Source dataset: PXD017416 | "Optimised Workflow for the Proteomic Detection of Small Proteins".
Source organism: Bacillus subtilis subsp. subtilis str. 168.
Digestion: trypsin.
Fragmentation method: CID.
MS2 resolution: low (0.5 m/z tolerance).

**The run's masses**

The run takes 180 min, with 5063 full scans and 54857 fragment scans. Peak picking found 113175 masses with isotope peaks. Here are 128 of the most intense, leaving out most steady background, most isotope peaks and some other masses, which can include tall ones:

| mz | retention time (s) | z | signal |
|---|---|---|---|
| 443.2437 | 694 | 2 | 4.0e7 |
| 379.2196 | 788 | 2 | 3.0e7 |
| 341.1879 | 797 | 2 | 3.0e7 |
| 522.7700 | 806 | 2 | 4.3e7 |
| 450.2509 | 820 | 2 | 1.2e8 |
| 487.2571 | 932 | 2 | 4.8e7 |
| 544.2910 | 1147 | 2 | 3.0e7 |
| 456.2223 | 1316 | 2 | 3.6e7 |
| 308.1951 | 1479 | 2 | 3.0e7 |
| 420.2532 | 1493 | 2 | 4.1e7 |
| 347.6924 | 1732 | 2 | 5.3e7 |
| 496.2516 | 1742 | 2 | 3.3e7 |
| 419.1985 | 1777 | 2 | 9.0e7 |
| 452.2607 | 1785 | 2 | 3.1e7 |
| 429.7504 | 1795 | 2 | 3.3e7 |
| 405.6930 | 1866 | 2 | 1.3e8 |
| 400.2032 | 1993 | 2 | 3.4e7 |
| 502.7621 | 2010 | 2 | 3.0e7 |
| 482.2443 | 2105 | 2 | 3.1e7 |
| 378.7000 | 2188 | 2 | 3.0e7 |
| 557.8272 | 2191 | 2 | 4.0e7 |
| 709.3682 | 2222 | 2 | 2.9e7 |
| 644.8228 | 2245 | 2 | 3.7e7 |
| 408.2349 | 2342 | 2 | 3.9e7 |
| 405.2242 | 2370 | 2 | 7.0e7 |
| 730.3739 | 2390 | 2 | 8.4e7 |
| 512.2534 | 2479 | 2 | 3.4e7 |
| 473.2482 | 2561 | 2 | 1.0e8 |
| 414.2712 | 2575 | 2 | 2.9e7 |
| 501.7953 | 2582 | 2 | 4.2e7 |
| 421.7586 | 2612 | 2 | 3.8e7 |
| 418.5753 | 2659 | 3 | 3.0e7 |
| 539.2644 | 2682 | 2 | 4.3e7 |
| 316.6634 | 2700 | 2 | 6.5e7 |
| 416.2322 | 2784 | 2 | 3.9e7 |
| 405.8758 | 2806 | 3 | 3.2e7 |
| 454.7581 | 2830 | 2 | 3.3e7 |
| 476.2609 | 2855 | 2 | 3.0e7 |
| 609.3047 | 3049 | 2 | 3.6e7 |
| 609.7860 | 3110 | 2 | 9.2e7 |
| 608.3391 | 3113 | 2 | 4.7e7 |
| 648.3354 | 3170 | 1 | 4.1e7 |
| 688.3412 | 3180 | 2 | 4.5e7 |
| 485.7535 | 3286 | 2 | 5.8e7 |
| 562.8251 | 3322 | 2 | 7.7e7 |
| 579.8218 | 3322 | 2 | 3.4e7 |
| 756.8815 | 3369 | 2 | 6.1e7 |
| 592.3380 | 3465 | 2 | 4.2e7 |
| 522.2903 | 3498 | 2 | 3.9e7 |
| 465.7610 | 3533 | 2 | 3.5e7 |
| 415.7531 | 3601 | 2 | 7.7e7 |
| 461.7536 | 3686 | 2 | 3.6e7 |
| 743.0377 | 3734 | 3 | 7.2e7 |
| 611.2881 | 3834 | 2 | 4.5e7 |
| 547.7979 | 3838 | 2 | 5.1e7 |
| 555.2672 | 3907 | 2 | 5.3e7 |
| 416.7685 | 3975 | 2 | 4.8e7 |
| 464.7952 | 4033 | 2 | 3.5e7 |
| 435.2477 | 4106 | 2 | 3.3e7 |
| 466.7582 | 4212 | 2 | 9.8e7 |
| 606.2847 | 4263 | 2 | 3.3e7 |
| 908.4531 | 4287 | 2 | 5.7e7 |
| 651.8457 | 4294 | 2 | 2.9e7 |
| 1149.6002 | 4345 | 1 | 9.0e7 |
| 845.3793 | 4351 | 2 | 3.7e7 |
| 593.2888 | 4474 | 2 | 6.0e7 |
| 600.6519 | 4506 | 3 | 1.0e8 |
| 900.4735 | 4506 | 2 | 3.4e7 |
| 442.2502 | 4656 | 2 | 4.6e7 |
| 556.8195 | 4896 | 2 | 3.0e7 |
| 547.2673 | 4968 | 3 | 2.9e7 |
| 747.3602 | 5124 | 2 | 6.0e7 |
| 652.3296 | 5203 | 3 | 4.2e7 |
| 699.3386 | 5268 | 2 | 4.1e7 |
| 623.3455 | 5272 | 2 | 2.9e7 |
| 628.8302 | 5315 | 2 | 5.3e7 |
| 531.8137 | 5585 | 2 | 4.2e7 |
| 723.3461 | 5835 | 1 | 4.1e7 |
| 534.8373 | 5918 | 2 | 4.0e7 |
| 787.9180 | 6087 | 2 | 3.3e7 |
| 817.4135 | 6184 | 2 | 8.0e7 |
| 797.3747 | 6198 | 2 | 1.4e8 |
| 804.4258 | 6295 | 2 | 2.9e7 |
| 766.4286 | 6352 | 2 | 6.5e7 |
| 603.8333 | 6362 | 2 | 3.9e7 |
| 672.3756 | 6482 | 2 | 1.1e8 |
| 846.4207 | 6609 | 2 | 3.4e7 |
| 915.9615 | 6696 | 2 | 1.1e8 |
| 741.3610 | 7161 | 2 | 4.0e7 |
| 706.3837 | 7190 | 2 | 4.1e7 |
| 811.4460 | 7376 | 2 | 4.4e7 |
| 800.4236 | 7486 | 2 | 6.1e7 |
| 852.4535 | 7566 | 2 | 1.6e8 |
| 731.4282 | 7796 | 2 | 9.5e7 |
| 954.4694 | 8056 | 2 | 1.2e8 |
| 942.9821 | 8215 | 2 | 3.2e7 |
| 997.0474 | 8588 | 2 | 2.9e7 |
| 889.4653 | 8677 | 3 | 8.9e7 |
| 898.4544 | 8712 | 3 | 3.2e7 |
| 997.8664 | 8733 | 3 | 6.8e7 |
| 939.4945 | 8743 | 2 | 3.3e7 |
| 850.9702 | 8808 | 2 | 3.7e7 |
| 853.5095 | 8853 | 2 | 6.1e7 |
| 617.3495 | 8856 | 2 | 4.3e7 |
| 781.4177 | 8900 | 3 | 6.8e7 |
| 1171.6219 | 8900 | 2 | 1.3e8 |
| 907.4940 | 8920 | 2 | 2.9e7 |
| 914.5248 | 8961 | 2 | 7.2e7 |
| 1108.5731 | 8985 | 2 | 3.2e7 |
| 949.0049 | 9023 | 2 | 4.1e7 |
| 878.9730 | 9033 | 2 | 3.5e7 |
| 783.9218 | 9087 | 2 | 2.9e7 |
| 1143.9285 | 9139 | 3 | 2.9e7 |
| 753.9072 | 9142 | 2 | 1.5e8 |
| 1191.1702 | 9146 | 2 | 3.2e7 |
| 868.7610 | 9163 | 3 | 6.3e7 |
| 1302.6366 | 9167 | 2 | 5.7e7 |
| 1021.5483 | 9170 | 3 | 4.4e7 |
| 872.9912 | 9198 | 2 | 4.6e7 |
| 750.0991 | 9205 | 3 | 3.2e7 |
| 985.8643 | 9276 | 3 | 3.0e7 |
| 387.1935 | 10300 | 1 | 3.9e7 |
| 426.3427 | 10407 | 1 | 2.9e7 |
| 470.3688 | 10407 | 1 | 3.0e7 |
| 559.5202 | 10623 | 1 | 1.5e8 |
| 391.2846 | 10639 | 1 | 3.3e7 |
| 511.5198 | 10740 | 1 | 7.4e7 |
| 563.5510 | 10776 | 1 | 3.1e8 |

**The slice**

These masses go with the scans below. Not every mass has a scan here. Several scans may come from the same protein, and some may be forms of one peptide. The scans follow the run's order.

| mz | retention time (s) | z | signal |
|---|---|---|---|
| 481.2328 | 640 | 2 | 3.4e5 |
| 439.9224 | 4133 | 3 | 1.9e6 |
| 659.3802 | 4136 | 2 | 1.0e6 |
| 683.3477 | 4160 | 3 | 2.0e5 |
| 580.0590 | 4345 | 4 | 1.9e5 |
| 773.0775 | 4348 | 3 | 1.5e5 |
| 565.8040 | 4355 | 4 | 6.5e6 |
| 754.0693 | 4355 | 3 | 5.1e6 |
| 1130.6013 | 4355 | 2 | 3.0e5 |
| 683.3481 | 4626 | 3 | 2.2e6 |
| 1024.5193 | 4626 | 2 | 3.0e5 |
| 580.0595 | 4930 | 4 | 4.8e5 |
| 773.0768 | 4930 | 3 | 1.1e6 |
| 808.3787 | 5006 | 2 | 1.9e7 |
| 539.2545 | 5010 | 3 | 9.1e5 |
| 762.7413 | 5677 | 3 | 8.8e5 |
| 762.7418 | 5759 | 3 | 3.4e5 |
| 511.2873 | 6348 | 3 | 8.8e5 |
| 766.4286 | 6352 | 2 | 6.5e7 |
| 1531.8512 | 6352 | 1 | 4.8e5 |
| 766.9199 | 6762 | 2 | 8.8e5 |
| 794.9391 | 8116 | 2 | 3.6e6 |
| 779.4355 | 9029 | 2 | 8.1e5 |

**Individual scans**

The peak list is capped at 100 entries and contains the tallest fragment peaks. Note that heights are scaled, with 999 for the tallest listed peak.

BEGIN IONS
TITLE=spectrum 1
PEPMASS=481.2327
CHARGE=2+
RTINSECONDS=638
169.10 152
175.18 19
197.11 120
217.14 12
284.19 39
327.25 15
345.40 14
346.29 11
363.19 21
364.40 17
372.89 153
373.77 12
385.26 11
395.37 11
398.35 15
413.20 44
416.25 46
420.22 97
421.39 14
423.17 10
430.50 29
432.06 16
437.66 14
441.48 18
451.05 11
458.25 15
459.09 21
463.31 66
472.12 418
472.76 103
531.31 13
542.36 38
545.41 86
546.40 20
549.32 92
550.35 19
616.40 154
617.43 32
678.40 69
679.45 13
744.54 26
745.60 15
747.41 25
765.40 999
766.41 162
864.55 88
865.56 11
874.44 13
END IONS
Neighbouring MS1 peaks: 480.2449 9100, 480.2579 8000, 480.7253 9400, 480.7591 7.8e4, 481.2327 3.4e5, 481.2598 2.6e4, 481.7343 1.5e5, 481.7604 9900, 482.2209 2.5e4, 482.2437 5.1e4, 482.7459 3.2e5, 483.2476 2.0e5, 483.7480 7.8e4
Best hit: PVSEEGTSR, 99%
What each peak is: 363.19 y3 +TSR, 420.22 y4 +G, 549.32 y5 +E, 678.40 y6 +E, 765.40 y7 +S, 864.55 y8 +V, 197.11 b2 +PV, 284.19 b3 +S, 413.20 b4 +E, 542.36 b5 +E, 747.41 y7-H2O, 169.10 a2, 472.12 prec-H2O++, 421.39 y4 isotope, 550.35 y5 isotope, 679.45 y6 isotope, 766.41 y7 isotope, 865.56 y8 isotope

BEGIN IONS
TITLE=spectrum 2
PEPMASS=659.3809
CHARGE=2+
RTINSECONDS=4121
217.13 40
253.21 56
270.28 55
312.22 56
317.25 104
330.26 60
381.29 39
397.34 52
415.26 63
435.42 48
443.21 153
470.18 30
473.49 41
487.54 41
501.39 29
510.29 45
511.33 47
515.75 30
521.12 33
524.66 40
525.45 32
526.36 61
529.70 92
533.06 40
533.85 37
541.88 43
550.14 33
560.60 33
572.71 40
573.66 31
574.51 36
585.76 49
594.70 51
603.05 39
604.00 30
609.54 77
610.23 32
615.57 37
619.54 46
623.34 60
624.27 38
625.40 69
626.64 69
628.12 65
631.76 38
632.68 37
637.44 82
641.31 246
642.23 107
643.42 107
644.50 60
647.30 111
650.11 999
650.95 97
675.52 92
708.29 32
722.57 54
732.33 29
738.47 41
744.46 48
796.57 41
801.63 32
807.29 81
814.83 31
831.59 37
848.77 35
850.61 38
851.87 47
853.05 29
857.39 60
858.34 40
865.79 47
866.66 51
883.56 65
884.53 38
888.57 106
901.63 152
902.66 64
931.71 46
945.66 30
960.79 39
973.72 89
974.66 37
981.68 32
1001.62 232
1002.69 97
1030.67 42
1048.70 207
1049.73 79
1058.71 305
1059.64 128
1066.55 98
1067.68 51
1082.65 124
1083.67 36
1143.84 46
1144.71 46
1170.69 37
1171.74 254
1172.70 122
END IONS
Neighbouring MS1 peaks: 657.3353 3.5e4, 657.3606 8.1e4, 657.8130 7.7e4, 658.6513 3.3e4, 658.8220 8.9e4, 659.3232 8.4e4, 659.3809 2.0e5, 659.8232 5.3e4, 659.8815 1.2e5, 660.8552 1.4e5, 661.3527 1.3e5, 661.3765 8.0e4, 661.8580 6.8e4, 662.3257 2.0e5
Best hit: IRFPETSGIGIK, 99%
What each peak is: 317.25 y3 +GIK, 487.54 y5 +GI, 574.51 y6 +S, 675.52 y7 +T, 901.63 y9 +PE, 1048.70 y10 +F, 270.28 b2 +IR, 643.42 b5 +FPE, 744.46 b6 +T, 831.59 b7 +S, 888.57 b8 +G, 1001.62 b9 +I, 1058.71 b10 +G, 1171.74 b11 +I, 883.56 y9-H2O, 253.21 b2-NH3, 625.40 b5-H2O, 650.11 prec-H2O++, 902.66 y9 isotope, 1002.69 b9 isotope, 1049.73 y10 isotope, 1059.64 b10 isotope, 1172.70 b11 isotope

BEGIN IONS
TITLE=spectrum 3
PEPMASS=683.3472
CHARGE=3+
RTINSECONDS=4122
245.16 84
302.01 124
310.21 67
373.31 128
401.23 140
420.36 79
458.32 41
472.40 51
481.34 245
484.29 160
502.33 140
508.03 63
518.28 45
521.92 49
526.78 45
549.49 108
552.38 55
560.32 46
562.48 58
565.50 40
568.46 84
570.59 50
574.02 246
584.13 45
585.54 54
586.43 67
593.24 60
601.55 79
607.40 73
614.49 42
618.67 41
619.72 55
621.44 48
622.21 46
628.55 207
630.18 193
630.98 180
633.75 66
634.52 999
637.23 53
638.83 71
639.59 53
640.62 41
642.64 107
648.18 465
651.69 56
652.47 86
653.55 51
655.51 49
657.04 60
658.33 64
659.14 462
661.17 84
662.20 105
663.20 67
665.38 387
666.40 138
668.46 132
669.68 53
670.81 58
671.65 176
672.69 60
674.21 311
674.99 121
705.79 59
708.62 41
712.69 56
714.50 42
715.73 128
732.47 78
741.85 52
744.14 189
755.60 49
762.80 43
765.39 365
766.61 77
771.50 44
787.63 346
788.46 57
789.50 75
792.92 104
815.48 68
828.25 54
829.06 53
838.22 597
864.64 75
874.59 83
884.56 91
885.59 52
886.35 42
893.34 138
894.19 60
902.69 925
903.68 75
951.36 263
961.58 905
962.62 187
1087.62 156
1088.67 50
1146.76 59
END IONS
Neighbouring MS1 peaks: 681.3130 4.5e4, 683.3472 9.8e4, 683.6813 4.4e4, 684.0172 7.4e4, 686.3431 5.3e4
Against scan 1, this peptide measures about 1086.57 Da heavier. The peaks in common include scan 1's y4, y5 and y7.
Best hit: FPETSGIGIK[Carbamidomethyl]PVSEEGTSR, 90%
What each peak is: 420.36 y4, 549.49 y5 +E, 765.39 y7 +SE, 961.58 y9 +PV, 481.34 y9++, 1146.76 y10 +K[Carbamidomethyl], 574.02 y10++, 659.14 y12++ +GI, 715.73 y13++ +I, 744.14 y14++ +G, 787.63 y15++ +S, 838.22 y16++ +T, 902.69 y17++ +E, 951.36 y18++ +P, 634.52 y18+++, 245.16 b2 +FP, 732.47 b7, 789.50 b8 +G, 1087.62 b10 +IK[Carbamidomethyl], 642.64 b12++ +PV, 884.56 b9-H2O, 885.59 b9-H2O isotope, 962.62 y9 isotope, 1088.67 b10 isotope

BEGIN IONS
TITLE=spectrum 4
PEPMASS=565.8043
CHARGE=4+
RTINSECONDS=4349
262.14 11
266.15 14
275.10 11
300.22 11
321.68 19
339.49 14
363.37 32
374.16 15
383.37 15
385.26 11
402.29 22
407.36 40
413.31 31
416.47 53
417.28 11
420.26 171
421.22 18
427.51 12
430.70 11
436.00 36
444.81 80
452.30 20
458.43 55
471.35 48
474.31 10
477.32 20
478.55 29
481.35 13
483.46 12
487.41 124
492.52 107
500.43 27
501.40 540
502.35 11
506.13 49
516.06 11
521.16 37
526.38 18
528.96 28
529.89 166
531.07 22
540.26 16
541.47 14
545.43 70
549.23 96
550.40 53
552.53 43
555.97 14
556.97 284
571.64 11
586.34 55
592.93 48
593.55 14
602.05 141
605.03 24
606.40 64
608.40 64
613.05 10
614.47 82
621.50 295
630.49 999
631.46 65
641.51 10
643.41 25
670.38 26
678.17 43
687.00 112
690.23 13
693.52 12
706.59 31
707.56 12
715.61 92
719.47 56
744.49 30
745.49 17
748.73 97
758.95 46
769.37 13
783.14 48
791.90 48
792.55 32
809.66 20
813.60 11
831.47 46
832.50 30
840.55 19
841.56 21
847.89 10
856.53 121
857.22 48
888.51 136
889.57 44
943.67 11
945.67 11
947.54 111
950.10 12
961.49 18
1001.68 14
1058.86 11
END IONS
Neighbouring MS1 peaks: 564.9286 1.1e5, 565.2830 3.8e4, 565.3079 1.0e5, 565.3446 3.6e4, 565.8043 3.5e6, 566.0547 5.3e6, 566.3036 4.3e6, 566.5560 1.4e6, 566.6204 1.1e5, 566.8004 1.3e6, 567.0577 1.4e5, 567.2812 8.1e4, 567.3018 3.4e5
Compared with scan 3, the neutral mass is about 212.17 Da heavier. Shared peaks include that scan's y4 and y5. Moved by the same mass, divided by the ion's charge: that scan's b12++ to 748.73 (b14++ here).
Best hit: IRFPETSGIGIKPVSEEGTSR, 99%
What each peak is: 363.37 y3 +TSR, 420.26 y4 +G, 549.23 y5 +E, 545.43 y10++, 602.05 y11++ +I, 630.49 y12++ +G, 687.00 y13++ +I, 715.61 y14++ +G, 758.95 y15++ +S, 809.66 y16++ +T, 643.41 b5, 744.49 b6 +T, 831.47 b7 +S, 888.51 b8 +G, 501.40 b9++ +I, 529.89 b10++ +G, 586.34 b11++ +I, 748.73 b14++ +KPV, 856.53 b16++ +SE, 614.47 b17+++ +E, 402.29 y4-H2O, 621.50 y12-H2O++, 492.52 b9-H2O++, 421.22 y4 isotope, 745.49 b6 isotope, 832.50 b7 isotope, 889.57 b8 isotope

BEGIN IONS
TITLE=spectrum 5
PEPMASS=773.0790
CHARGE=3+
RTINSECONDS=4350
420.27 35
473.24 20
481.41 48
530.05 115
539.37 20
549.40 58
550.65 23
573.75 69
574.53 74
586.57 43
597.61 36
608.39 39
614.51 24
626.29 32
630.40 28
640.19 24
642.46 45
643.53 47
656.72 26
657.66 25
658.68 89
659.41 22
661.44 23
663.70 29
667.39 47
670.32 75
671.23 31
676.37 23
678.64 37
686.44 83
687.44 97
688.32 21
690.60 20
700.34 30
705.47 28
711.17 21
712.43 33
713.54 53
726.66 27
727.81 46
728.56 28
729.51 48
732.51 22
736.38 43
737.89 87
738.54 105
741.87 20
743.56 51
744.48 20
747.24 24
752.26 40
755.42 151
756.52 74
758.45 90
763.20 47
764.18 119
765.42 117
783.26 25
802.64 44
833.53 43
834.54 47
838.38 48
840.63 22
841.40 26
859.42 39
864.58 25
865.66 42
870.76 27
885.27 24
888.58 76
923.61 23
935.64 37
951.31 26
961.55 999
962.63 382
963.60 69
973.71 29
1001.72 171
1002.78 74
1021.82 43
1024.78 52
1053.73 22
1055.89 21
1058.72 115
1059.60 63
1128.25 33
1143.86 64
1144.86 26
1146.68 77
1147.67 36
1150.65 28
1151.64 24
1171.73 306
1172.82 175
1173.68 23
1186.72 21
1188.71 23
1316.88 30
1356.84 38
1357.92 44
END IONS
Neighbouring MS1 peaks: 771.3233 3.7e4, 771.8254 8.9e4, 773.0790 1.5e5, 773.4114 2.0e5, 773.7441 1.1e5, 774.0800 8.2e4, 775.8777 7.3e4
Relative to scan 4, this peptide measures about 57.03 Da heavier. Shared peaks include that scan's b5, b8, b10++, y4 and y5. Moved by the same mass, divided by the ion's charge: scan 4's y11++ to 630.40, y12++ to 658.68.
Best hit: IRFPETSGIGIK[Carbamidomethyl]PVSEEGTSR, 90%
What each peak is: 420.27 y4, 549.40 y5 +E, 765.42 y7 +SE, 864.58 y8 +V, 961.55 y9 +P, 1146.68 y10 +K[Carbamidomethyl], 630.40 y11++ +I, 658.68 y12++ +G, 643.53 b5, 888.58 b8 +TSG, 1001.72 b9 +I, 1058.72 b10 +G, 530.05 b10++, 1171.73 b11 +I, 1356.84 b12 +K[Carbamidomethyl], 686.44 b19+++, 962.63 y9 isotope, 1002.78 b9 isotope, 1059.60 b10 isotope, 1147.67 y10 isotope, 1172.82 b11 isotope

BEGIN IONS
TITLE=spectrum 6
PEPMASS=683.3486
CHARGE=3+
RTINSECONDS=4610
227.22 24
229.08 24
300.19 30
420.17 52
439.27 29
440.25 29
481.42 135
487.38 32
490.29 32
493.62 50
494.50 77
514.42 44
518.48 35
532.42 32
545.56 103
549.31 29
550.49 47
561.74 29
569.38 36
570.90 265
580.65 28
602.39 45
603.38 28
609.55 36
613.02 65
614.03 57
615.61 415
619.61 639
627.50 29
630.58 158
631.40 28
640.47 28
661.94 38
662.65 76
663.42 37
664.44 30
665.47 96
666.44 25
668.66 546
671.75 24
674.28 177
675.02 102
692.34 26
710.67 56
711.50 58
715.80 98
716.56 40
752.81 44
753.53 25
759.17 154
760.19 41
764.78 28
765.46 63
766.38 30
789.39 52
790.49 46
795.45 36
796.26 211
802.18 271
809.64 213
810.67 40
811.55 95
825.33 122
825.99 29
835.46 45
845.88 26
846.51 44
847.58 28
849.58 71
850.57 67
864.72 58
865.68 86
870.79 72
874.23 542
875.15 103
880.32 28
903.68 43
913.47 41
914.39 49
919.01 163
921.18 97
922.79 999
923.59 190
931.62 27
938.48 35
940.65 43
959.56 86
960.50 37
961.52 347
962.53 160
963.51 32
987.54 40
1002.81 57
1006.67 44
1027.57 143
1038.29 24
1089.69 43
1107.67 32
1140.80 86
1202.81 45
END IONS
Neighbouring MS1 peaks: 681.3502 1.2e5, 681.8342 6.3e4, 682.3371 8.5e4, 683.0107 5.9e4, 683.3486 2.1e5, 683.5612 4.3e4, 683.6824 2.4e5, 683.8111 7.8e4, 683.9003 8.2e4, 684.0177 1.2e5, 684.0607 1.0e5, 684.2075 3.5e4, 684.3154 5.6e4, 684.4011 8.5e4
The same precursor as scan 3, but 8 min later. A modification may sit on another residue here, which would move the fragments between the two sites. The peaks in common include that scan's y4, y5, y7, y9 and y9++.
Best hit: [Carbamidomethyl]-FPETSGIGIKPVSEEGTSR, 90%
What each peak is: 420.17 y4, 549.31 y5 +E, 765.46 y7 +SE, 961.52 y9 +PV, 481.42 y9++, 1089.69 y10 +K, 545.56 y10++, 630.58 y12++ +GI, 715.80 y14++ +GI, 759.17 y15++ +S, 809.64 y16++ +T, 874.23 y17++ +E, 922.79 y18++ +P, 615.61 y18+++, 789.39 b7, 959.56 b9 +GI, 766.38 y7 isotope, 960.50 b9 isotope, 962.53 y9 isotope

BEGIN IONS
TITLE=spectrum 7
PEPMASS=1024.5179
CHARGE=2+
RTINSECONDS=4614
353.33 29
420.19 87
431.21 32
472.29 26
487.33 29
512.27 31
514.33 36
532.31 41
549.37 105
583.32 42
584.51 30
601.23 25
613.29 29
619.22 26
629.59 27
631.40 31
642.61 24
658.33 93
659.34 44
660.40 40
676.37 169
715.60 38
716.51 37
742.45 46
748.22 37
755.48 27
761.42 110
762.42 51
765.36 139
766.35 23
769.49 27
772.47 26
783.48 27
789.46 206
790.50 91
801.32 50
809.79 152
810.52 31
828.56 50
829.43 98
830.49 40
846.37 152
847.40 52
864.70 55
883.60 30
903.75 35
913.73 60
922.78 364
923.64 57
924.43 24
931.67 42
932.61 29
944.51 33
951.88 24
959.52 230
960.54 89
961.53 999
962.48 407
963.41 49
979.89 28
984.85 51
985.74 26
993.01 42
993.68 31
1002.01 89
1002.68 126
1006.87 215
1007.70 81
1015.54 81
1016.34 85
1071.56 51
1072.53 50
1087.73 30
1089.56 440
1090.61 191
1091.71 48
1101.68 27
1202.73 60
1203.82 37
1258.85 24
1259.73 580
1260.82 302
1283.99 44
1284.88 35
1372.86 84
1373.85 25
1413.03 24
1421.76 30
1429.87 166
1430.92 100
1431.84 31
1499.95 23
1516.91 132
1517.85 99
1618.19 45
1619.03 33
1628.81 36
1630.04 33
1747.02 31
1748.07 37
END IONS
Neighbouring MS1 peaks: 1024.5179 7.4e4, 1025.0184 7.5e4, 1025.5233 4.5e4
The same neutral mass as scan 3, at another charge, but 8 min later. A modification may sit on another residue here, which would move the fragments between the two sites. Recurring here: scan 3's b10, y4, y5, y7 and y9.
Best hit: [Carbamidomethyl]-FPETSGIGIKPVSEEGTSR, 85%
What each peak is: 420.19 y4, 549.37 y5 +E, 765.36 y7 +SE, 961.53 y9 +PV, 1089.56 y10 +K, 1202.73 y11 +I, 1259.73 y12 +G, 1372.86 y13 +I, 1429.87 y14 +G, 1516.91 y15 +S, 809.79 y16++ +T, 1747.02 y17 +E, 922.78 y18++ +P, 431.21 b3 +[Carbamidomethyl]-FPE, 676.37 b6 +TSG, 789.46 b7 +I, 846.37 b8 +G, 959.52 b9 +I, 1087.73 b10 +K, 1628.81 b15, 944.51 y9-NH3, 1071.56 y10-H2O, 514.33 b4-H2O, 601.23 b5-H2O, 658.33 b6-H2O, 828.56 b8-H2O, 829.43 b8-NH3, 761.42 a7, 1015.54 prec-H2O++, 1016.34 prec-NH3++, 766.35 y7 isotope, 790.50 b7 isotope, 830.49 b8-NH3 isotope, 960.54 b9 isotope, 962.48 y9 isotope, 1090.61 y10 isotope, 1203.82 y11 isotope, 1260.82 y12 isotope, 1373.85 y13 isotope, 1430.92 y14 isotope, 1517.85 y15 isotope, 1748.07 y17 isotope

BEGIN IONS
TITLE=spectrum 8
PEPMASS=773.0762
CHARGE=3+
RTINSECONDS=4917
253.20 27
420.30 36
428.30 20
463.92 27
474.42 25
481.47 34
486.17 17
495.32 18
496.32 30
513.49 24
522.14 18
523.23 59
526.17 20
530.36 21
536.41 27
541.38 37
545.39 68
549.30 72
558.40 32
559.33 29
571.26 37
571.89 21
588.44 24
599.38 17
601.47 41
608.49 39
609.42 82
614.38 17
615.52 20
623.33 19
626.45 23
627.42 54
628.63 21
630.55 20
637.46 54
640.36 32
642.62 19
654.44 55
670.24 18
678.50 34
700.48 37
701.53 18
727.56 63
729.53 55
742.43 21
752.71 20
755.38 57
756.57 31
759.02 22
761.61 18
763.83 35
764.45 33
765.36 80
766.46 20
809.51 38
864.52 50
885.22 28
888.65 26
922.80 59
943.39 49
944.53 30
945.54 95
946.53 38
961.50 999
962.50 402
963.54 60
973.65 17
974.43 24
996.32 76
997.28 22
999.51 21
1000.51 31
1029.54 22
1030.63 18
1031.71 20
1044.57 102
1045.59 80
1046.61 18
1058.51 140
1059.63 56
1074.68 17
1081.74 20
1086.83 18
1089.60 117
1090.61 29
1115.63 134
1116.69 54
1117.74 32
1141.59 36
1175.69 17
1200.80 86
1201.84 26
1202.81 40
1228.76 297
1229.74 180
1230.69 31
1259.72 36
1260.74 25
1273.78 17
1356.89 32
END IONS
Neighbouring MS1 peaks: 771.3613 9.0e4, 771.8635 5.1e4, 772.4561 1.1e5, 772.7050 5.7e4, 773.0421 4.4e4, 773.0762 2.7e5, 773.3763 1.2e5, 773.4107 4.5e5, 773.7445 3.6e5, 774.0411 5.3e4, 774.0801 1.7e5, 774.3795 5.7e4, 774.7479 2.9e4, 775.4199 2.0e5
The same precursor as scan 5, but 9 min later. A modification may sit on another residue here, which would move the fragments between the two sites. Recurring here: scan 5's b12, y4, y5, y7, y8 and y9.
Best hit: [Carbamidomethyl]-IRFPETSGIGIKPVSEEGTSR, 65%
What each peak is: 420.30 y4, 549.30 y5 +E, 765.36 y7 +SE, 864.52 y8 +V, 961.50 y9 +P, 1089.60 y10 +K, 545.39 y10++, 1202.81 y11 +I, 1259.72 y12 +G, 759.02 y15++ +SGI, 809.51 y16++ +T, 474.42 b3 +[Carbamidomethyl]-IRF, 700.48 b5 +PE, 945.54 b8 +TSG, 1058.51 b9 +I, 1115.63 b10 +G, 558.40 b10++, 1228.76 b11 +I, 1356.89 b12 +K, 727.56 b13++ +P, 885.22 b16++ +VSE, 609.42 y18-H2O+++, 701.53 b5 isotope, 766.46 y7 isotope, 946.53 b8 isotope, 962.50 y9 isotope, 1059.63 b9 isotope, 1090.61 y10 isotope, 1116.69 b10 isotope, 1229.74 b11 isotope, 1260.74 y12 isotope

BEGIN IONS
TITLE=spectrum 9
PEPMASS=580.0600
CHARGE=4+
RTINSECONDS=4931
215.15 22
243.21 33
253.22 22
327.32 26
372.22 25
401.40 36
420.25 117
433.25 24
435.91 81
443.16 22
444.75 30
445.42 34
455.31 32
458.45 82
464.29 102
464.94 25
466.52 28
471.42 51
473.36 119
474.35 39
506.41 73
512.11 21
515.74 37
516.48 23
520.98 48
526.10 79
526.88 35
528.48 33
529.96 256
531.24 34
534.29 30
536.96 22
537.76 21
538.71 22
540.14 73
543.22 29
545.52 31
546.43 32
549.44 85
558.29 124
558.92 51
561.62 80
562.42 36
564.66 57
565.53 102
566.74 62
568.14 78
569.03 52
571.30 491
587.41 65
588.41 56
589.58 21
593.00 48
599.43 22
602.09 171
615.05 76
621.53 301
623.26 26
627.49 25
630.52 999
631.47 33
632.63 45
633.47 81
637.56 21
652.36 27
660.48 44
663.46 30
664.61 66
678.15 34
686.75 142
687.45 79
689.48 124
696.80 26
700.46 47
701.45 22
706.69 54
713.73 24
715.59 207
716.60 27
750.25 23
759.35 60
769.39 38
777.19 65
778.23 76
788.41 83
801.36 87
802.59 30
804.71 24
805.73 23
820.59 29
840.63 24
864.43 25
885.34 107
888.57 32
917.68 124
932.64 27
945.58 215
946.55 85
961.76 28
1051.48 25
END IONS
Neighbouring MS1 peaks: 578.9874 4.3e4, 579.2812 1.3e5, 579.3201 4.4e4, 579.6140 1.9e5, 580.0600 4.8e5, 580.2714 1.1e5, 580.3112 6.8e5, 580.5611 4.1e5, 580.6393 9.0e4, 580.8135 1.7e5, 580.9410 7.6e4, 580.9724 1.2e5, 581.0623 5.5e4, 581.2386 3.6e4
Compared with scan 4, the neutral mass is about 57.02 Da heavier. Recurring here: scan 4's y4, y11++, y12++ and y14++. Shifted by that mass, divided by the ion's charge: that scan's b5 to 700.46, b6 to 801.36, b7 to 888.57, b8 to 945.58, b9++ to 529.96.
Best hit: [Carbamidomethyl]-IRFPETSGIGIKPVSEEGTSR, 80%
What each peak is: 420.25 y4, 864.43 y8, 602.09 y11++ +IKP, 630.52 y12++ +G, 458.45 y13+++ +I, 715.59 y14++ +G, 327.32 b2 +[Carbamidomethyl]-IR, 571.30 b4 +FP, 700.46 b5 +E, 801.36 b6 +T, 888.57 b7 +S, 945.58 b8 +G, 473.36 b8++, 529.96 b9++ +I, 558.29 b10++ +G, 885.34 b16++, 633.47 b17+++ +E, 621.53 y12-H2O++, 549.44 y5 or b10-H2O++, 701.45 b5 isotope, 946.55 b8 isotope

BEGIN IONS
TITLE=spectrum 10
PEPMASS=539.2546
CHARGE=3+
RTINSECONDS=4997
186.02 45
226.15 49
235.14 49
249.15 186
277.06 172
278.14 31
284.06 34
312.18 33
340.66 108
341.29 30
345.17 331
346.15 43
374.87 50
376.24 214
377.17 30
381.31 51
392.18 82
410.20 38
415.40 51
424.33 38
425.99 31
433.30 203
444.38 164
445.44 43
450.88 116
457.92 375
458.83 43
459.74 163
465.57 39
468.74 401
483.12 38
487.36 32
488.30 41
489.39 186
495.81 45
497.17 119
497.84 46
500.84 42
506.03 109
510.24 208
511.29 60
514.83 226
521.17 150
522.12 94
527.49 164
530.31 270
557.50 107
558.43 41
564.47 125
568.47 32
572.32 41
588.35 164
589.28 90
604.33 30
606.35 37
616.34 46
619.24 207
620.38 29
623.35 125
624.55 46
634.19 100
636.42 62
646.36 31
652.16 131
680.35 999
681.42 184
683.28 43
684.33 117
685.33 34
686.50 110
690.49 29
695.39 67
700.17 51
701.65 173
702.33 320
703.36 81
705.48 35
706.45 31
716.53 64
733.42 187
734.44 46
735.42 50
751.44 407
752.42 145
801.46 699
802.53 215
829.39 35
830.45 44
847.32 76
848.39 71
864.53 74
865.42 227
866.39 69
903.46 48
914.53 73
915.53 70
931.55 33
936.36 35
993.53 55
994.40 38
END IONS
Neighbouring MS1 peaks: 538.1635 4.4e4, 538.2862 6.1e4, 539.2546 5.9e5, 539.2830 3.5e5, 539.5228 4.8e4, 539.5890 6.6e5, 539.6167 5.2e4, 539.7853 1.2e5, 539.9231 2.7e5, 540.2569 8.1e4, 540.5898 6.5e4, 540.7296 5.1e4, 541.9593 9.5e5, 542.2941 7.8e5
Best hit: ENTEDIYAGIEYAK, 99%
What each peak is: 381.31 y3 +YAK, 510.24 y4 +E, 623.35 y5 +I, 680.35 y6 +G, 751.44 y7 +A, 376.24 y7++, 914.53 y8 +Y, 457.92 y8++, 636.42 y11++ +EDI, 345.17 b3 +ENT, 702.33 b6 +EDI, 865.42 b7 +Y, 433.30 b7++, 936.36 b8 +A, 468.74 b8++, 993.53 b9 +G, 497.17 b9++, 606.35 y5-NH3, 733.42 y7-H2O, 226.15 b2-H2O, 684.33 b6-H2O, 459.74 b8-H2O++, 511.29 y4 isotope, 624.55 y5 isotope, 681.42 y6 isotope, 703.36 b6 isotope, 752.42 y7 isotope, 866.39 b7 isotope, 994.40 b9 isotope

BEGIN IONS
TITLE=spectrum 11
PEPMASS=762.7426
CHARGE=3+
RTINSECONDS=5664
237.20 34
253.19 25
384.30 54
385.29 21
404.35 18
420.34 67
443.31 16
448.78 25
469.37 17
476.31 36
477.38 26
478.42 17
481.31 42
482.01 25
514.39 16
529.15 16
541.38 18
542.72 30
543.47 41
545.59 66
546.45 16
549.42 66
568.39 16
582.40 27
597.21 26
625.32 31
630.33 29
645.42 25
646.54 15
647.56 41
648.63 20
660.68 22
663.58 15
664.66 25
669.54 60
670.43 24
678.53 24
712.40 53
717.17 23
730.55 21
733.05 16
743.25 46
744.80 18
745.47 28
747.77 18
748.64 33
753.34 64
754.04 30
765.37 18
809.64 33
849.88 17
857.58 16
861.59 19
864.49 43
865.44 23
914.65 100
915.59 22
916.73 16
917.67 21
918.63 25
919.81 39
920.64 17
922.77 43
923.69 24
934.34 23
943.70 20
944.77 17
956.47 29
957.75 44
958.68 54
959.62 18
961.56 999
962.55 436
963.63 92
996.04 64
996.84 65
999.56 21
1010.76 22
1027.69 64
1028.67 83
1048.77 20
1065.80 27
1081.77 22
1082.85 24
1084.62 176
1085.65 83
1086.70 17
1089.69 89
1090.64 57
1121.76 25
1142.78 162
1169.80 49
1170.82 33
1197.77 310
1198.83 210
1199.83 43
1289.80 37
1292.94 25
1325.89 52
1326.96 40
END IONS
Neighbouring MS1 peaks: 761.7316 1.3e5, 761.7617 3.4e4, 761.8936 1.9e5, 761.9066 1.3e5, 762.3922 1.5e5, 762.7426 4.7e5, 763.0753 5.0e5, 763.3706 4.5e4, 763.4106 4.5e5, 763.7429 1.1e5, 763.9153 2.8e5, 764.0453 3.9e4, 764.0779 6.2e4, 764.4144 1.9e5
Compared with scan 4, the neutral mass is about 26.02 Da heavier. Shared peaks include scan 4's y4, y5, y10++ and y16++. Moved by the same mass: scan 4's b5 to 669.54, b7 to 857.58, b8 to 914.65.
Best hit: [Delta:H(2)C(2)]-IRFPETSGIGIKPVSEEGTSR, 80%
What each peak is: 420.34 y4, 549.42 y5 +E, 864.49 y8 +VSE, 961.56 y9 +P, 1089.69 y10 +K, 545.59 y10++, 809.64 y16++, 922.77 y18++ +PE, 669.54 b5, 857.58 b7 +TS, 914.65 b8 +G, 1027.69 b9 +I, 1084.62 b10 +G, 1197.77 b11 +I, 1325.89 b12 +K, 670.43 b5 isotope, 865.44 y8 isotope, 915.59 b8 isotope, 962.55 y9 isotope, 1085.65 b10 isotope, 1090.64 y10 isotope, 1198.83 b11 isotope, 1326.96 b12 isotope

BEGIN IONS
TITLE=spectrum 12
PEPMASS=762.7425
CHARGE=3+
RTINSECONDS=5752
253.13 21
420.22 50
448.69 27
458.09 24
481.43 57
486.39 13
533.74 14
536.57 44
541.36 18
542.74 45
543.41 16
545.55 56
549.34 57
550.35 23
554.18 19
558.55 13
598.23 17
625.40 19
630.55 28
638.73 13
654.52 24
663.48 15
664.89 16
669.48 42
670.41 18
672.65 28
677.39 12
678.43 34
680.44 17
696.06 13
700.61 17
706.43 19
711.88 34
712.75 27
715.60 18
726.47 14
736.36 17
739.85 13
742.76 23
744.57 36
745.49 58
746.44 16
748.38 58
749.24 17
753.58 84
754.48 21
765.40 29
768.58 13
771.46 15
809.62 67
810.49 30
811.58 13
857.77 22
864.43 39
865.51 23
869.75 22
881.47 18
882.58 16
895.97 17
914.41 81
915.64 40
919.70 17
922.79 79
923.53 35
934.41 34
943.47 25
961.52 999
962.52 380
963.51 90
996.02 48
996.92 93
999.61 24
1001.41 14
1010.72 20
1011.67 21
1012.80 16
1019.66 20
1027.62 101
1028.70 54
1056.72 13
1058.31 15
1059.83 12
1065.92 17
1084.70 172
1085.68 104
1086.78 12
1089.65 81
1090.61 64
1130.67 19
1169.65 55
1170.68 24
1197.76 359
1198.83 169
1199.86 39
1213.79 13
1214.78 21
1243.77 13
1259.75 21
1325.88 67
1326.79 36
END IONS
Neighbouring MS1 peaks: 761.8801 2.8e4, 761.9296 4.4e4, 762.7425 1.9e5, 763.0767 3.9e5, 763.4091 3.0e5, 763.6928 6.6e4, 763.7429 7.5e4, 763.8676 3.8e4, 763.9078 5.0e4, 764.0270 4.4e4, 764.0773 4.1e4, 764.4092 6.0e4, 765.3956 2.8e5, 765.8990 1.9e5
Relative to scan 4, this peptide measures about 26.02 Da heavier. Shared peaks include that scan's y4, y5, y10++, y12++ and y16++. Moved by the same mass, divided by the ion's charge: that scan's b5 to 669.48, b8 to 914.41, b16++ to 869.75.
Best hit: [Delta:H(2)C(2)]-IRFPETSGIGIKPVSEEGTSR, 80%
What each peak is: 420.22 y4, 549.34 y5 +E, 765.40 y7 +SE, 864.43 y8 +V, 961.52 y9 +P, 481.43 y9++, 1089.65 y10 +K, 545.55 y10++, 1259.75 y12 +GI, 630.55 y12++, 809.62 y16++, 922.79 y18++ +PE, 996.02 y19++ +F, 669.48 b5, 914.41 b8 +TSG, 1027.62 b9 +I, 1084.70 b10 +G, 1197.76 b11 +I, 1325.88 b12 +K, 711.88 b13++ +P, 869.75 b16++ +VSE, 748.38 y7-NH3, 999.61 a9, 550.35 y5 isotope, 670.41 b5 isotope, 749.24 y7-NH3 isotope, 865.51 y8 isotope, 962.52 y9 isotope, 1028.70 b9 isotope, 1085.68 b10 isotope, 1090.61 y10 isotope, 1198.83 b11 isotope, 1326.79 b12 isotope

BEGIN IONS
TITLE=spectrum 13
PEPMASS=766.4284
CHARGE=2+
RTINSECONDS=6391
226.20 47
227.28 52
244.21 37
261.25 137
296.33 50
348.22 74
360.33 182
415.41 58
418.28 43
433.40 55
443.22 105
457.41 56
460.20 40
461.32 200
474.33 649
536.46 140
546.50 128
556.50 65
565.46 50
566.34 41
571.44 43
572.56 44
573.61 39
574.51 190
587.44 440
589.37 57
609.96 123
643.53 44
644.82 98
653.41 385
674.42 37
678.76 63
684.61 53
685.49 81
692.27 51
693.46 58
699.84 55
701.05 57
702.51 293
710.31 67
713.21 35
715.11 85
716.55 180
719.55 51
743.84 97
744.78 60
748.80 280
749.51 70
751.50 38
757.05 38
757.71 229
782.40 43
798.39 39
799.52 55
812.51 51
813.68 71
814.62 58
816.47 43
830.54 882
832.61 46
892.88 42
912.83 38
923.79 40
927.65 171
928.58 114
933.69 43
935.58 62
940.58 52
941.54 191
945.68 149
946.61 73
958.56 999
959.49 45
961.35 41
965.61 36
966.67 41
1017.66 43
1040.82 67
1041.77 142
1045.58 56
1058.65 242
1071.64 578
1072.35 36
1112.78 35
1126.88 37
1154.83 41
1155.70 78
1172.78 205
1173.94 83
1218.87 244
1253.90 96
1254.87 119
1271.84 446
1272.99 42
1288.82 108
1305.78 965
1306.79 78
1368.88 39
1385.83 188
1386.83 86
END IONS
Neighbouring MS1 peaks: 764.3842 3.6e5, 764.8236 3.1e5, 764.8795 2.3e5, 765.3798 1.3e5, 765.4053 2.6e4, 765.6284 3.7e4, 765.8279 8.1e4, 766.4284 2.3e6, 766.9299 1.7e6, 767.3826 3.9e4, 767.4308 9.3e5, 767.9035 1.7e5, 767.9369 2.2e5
Best hit: LISFLQNELNVNK, 99%
What each peak is: 261.25 y2 +NK, 360.33 y3 +V, 474.33 y4 +N, 587.44 y5 +L, 716.55 y6 +E, 830.54 y7 +N, 958.56 y8 +Q, 1071.64 y9 +L, 536.46 y9++, 1218.87 y10 +F, 609.96 y10++, 1305.78 y11 +S, 653.41 y11++, 227.28 b2 +LI, 461.32 b4 +SF, 574.51 b5 +L, 702.51 b6 +Q, 816.47 b7 +N, 945.68 b8 +E, 1058.65 b9 +L, 1172.78 b10 +N, 1271.84 b11 +V, 1385.83 b12 +N, 244.21 y2-NH3, 457.41 y4-NH3, 812.51 y7-H2O, 940.58 y8-H2O, 941.54 y8-NH3, 1288.82 y11-NH3, 296.33 b3-H2O, 443.22 b4-H2O, 556.50 b5-H2O, 685.49 b6-NH3, 799.52 b7-NH3, 927.65 b8-H2O, 1155.70 b10-NH3, 1368.88 b12-NH3, 433.40 a4, 546.50 a5, 757.71 prec-H2O++, 946.61 b8 isotope, 959.49 y8 isotope, 1173.94 b10 isotope, 1272.99 b11 isotope, 1306.79 y11 isotope, 1386.83 b12 isotope

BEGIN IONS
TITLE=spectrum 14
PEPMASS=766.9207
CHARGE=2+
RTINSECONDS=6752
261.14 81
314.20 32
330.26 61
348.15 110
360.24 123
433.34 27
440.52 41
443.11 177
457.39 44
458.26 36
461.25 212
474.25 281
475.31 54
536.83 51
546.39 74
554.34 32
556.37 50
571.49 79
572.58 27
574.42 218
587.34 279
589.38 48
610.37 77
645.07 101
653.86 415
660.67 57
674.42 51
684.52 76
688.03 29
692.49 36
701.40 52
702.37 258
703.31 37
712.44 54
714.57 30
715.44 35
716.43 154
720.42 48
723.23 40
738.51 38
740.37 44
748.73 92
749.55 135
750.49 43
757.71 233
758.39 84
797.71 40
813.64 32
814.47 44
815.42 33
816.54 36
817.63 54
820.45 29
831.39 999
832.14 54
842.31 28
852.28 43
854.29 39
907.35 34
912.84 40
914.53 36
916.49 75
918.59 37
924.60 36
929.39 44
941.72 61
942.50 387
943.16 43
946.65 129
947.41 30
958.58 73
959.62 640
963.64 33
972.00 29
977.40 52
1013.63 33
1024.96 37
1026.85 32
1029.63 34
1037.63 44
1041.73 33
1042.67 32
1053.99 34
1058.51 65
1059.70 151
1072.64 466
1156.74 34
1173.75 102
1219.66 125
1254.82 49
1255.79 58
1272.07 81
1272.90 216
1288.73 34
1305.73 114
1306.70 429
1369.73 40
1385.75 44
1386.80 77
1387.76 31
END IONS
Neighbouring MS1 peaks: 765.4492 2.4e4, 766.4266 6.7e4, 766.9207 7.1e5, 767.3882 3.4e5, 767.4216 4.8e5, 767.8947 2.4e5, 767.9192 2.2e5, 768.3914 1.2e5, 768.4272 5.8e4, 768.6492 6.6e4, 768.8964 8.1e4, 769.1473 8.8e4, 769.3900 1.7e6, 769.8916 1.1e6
Relative to scan 13, this peptide measures about 0.98 Da heavier. Shared peaks include that scan's b5, b6, y2, y3, y4, y5, y6 and y11++.
Best hit: LISFLQN[Deamidated]ELNVNK, 99%
What each peak is: 261.14 y2 +NK, 360.24 y3 +V, 474.25 y4 +N, 587.34 y5 +L, 716.43 y6 +E, 831.39 y7 +N[Deamidated], 959.62 y8 +Q, 1072.64 y9 +L, 1219.66 y10 +F, 1306.70 y11 +S, 653.86 y11++, 314.20 b3 +LIS, 461.25 b4 +F, 574.42 b5 +L, 702.37 b6 +Q, 817.63 b7 +N[Deamidated], 946.65 b8 +E, 1059.70 b9 +L, 1173.75 b10 +N, 1272.90 b11 +V, 1386.80 b12 +N, 814.47 y7-NH3, 942.50 y8-NH3, 1288.73 y11-H2O, 645.07 y11-H2O++, 443.11 b4-H2O, 556.37 b5-H2O, 684.52 b6-H2O, 1041.73 b9-H2O, 1254.82 b11-H2O, 1255.79 b11-NH3, 1369.73 b12-NH3, 433.34 a4, 546.39 a5, 757.71 prec-H2O++, 475.31 y4 isotope, 703.31 b6 isotope, 1387.76 b12 isotope

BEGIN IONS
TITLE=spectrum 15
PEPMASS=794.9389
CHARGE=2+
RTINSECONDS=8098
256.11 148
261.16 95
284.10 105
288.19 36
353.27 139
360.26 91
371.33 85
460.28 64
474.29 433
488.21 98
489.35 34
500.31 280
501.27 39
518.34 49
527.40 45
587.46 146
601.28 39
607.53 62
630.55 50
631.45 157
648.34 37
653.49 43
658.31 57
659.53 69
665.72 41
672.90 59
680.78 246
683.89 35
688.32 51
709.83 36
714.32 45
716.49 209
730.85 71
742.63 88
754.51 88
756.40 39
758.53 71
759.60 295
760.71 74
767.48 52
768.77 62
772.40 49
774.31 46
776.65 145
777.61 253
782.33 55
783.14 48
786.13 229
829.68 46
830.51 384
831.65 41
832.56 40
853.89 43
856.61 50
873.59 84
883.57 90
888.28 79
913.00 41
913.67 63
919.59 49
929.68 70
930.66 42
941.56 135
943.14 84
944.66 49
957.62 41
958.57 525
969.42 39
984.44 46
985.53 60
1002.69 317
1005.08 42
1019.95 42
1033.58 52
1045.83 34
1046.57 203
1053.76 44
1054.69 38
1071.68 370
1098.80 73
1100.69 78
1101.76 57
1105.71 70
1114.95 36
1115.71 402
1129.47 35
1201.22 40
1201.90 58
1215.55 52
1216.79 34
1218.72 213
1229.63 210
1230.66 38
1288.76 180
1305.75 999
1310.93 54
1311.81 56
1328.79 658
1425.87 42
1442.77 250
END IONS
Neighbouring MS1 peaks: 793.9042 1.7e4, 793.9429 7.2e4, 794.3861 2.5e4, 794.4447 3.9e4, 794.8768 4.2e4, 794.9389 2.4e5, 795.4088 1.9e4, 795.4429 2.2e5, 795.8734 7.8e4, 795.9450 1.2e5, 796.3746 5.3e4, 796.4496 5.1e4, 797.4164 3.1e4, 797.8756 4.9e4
Compared with scan 13, the neutral mass is about 57.02 Da heavier. Recurring here: that scan's y4, y5, y6, y7, y8, y9, y10 and y11. Moved by the same mass: that scan's b4 to 518.34, b5 to 631.45, b6 to 759.60, b7 to 873.59, b8 to 1002.69.
Best hit: [Carbamidomethyl]-LISFLQNELNVNK, 90%
What each peak is: 261.16 y2 +NK, 360.26 y3 +V, 474.29 y4 +N, 587.46 y5 +L, 716.49 y6 +E, 830.51 y7 +N, 958.57 y8 +Q, 1071.68 y9 +L, 1218.72 y10 +F, 1305.75 y11 +S, 371.33 b3 +[Carbamidomethyl]-LIS, 518.34 b4 +F, 631.45 b5 +L, 759.60 b6 +Q, 873.59 b7 +N, 1002.69 b8 +E, 1115.71 b9 +L, 1229.63 b10 +N, 1328.79 b11 +V, 1442.77 b12 +N, 941.56 y8-NH3, 1288.76 y11-NH3, 353.27 b3-H2O, 500.31 b4-H2O, 856.61 b7-NH3, 985.53 b8-NH3, 1311.81 b11-NH3, 1425.87 b12-NH3, 786.13 prec-H2O++, 501.27 b4-H2O isotope, 760.71 b6 isotope, 831.65 y7 isotope, 1230.66 b10 isotope

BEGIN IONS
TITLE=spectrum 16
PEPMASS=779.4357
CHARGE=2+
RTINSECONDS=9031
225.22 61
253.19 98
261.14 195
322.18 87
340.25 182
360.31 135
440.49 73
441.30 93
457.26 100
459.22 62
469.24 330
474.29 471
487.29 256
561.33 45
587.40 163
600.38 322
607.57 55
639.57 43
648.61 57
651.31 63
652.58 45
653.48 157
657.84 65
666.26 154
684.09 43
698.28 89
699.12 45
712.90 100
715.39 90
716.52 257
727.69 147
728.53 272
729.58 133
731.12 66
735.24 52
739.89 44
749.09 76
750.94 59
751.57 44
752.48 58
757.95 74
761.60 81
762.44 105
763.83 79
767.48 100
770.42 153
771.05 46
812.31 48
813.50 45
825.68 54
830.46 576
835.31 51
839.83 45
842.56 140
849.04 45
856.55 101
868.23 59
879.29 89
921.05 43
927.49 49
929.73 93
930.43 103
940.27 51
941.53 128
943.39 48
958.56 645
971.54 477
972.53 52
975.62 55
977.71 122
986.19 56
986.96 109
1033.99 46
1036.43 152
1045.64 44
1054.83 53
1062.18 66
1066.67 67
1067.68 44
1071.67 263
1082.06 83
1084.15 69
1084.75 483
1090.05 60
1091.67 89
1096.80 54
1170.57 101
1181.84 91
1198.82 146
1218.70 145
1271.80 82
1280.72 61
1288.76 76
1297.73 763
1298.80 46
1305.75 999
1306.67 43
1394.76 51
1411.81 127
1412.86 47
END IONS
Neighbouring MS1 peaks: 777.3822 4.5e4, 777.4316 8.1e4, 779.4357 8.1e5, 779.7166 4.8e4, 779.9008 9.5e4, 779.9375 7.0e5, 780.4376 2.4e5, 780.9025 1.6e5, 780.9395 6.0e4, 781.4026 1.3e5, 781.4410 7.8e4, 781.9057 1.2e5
Against scan 13, this peptide measures about 26.01 Da heavier. The peaks in common include that scan's y5, y6, y7, y8, y9, y10, y11 and y11++. Shifted by that mass: that scan's b2 to 253.19, b4 to 487.29, b5 to 600.38, b6 to 728.53, b7 to 842.56.
Best hit: [Delta:H(2)C(2)]-LISFLQNELNVNK, 90%
What each peak is: 261.14 y2 +NK, 360.31 y3 +V, 474.29 y4 +N, 587.40 y5 +L, 716.52 y6 +E, 830.46 y7 +N, 958.56 y8 +Q, 1071.67 y9 +L, 1218.70 y10 +F, 1305.75 y11 +S, 653.48 y11++, 253.19 b2 +[Delta:H(2)C(2)]-LI, 340.25 b3 +S, 487.29 b4 +F, 600.38 b5 +L, 728.53 b6 +Q, 842.56 b7 +N, 971.54 b8 +E, 1084.75 b9 +L, 1198.82 b10 +N, 1297.73 b11 +V, 1411.81 b12 +N, 457.26 y4-NH3, 941.53 y8-NH3, 1288.76 y11-NH3, 322.18 b3-H2O, 469.24 b4-H2O, 1066.67 b9-H2O, 1280.72 b11-NH3, 1394.76 b12-NH3, 225.22 a2, 770.42 prec-H2O++, 729.58 b6 isotope, 972.53 b8 isotope, 1298.80 b11 isotope, 1306.67 y11 isotope, 1412.86 b12 isotope

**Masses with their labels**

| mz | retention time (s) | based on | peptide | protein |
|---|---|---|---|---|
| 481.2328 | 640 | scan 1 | PVSEEGTSR | icd |
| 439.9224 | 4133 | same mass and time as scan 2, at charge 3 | IRFPETSGIGIK | icd |
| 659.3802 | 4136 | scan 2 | IRFPETSGIGIK | icd |
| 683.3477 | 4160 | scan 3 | FPETSGIGIK[Carbamidomethyl]PVSEEGTSR | icd |
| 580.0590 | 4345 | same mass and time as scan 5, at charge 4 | IRFPETSGIGIK[Carbamidomethyl]PVSEEGTSR | icd |
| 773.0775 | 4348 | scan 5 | IRFPETSGIGIK[Carbamidomethyl]PVSEEGTSR | icd |
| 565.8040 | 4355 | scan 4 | IRFPETSGIGIKPVSEEGTSR | icd |
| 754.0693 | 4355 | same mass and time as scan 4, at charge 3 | IRFPETSGIGIKPVSEEGTSR | icd |
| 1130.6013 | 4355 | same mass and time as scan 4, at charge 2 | IRFPETSGIGIKPVSEEGTSR | icd |
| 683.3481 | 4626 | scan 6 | [Carbamidomethyl]-FPETSGIGIKPVSEEGTSR | icd |
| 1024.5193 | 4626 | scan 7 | [Carbamidomethyl]-FPETSGIGIKPVSEEGTSR | icd |
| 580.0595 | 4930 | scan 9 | [Carbamidomethyl]-IRFPETSGIGIKPVSEEGTSR (uncertain) | icd, if the peptide is right |
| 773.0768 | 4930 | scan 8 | [Carbamidomethyl]-IRFPETSGIGIKPVSEEGTSR (uncertain) | icd, if the peptide is right |
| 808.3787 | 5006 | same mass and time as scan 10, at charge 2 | ENTEDIYAGIEYAK | icd |
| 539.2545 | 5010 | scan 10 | ENTEDIYAGIEYAK | icd |
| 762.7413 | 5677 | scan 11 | [Delta:H(2)C(2)]-IRFPETSGIGIKPVSEEGTSR (uncertain) | icd, if the peptide is right |
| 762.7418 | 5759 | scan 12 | [Delta:H(2)C(2)]-IRFPETSGIGIKPVSEEGTSR (uncertain) | icd, if the peptide is right |
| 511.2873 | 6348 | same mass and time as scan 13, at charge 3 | LISFLQNELNVNK | icd |
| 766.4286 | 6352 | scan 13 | LISFLQNELNVNK | icd |
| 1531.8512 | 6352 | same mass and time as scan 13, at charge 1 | LISFLQNELNVNK | icd |
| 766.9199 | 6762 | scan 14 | LISFLQN[Deamidated]ELNVNK | icd |
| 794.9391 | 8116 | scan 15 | [Carbamidomethyl]-LISFLQNELNVNK | icd |
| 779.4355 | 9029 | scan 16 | [Delta:H(2)C(2)]-LISFLQNELNVNK | icd |

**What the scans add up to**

- Scans 1, 2, 3, 4, 5, 6, 7, 10, 13, 14, 15 and 16: 6 peptides of Isocitrate dehydrogenase [NADP] (icd, P39126). These scans cover residues 145-158 and 166-199 of its 423 residues. Scans 8, 9, 11 and 12 may belong here too.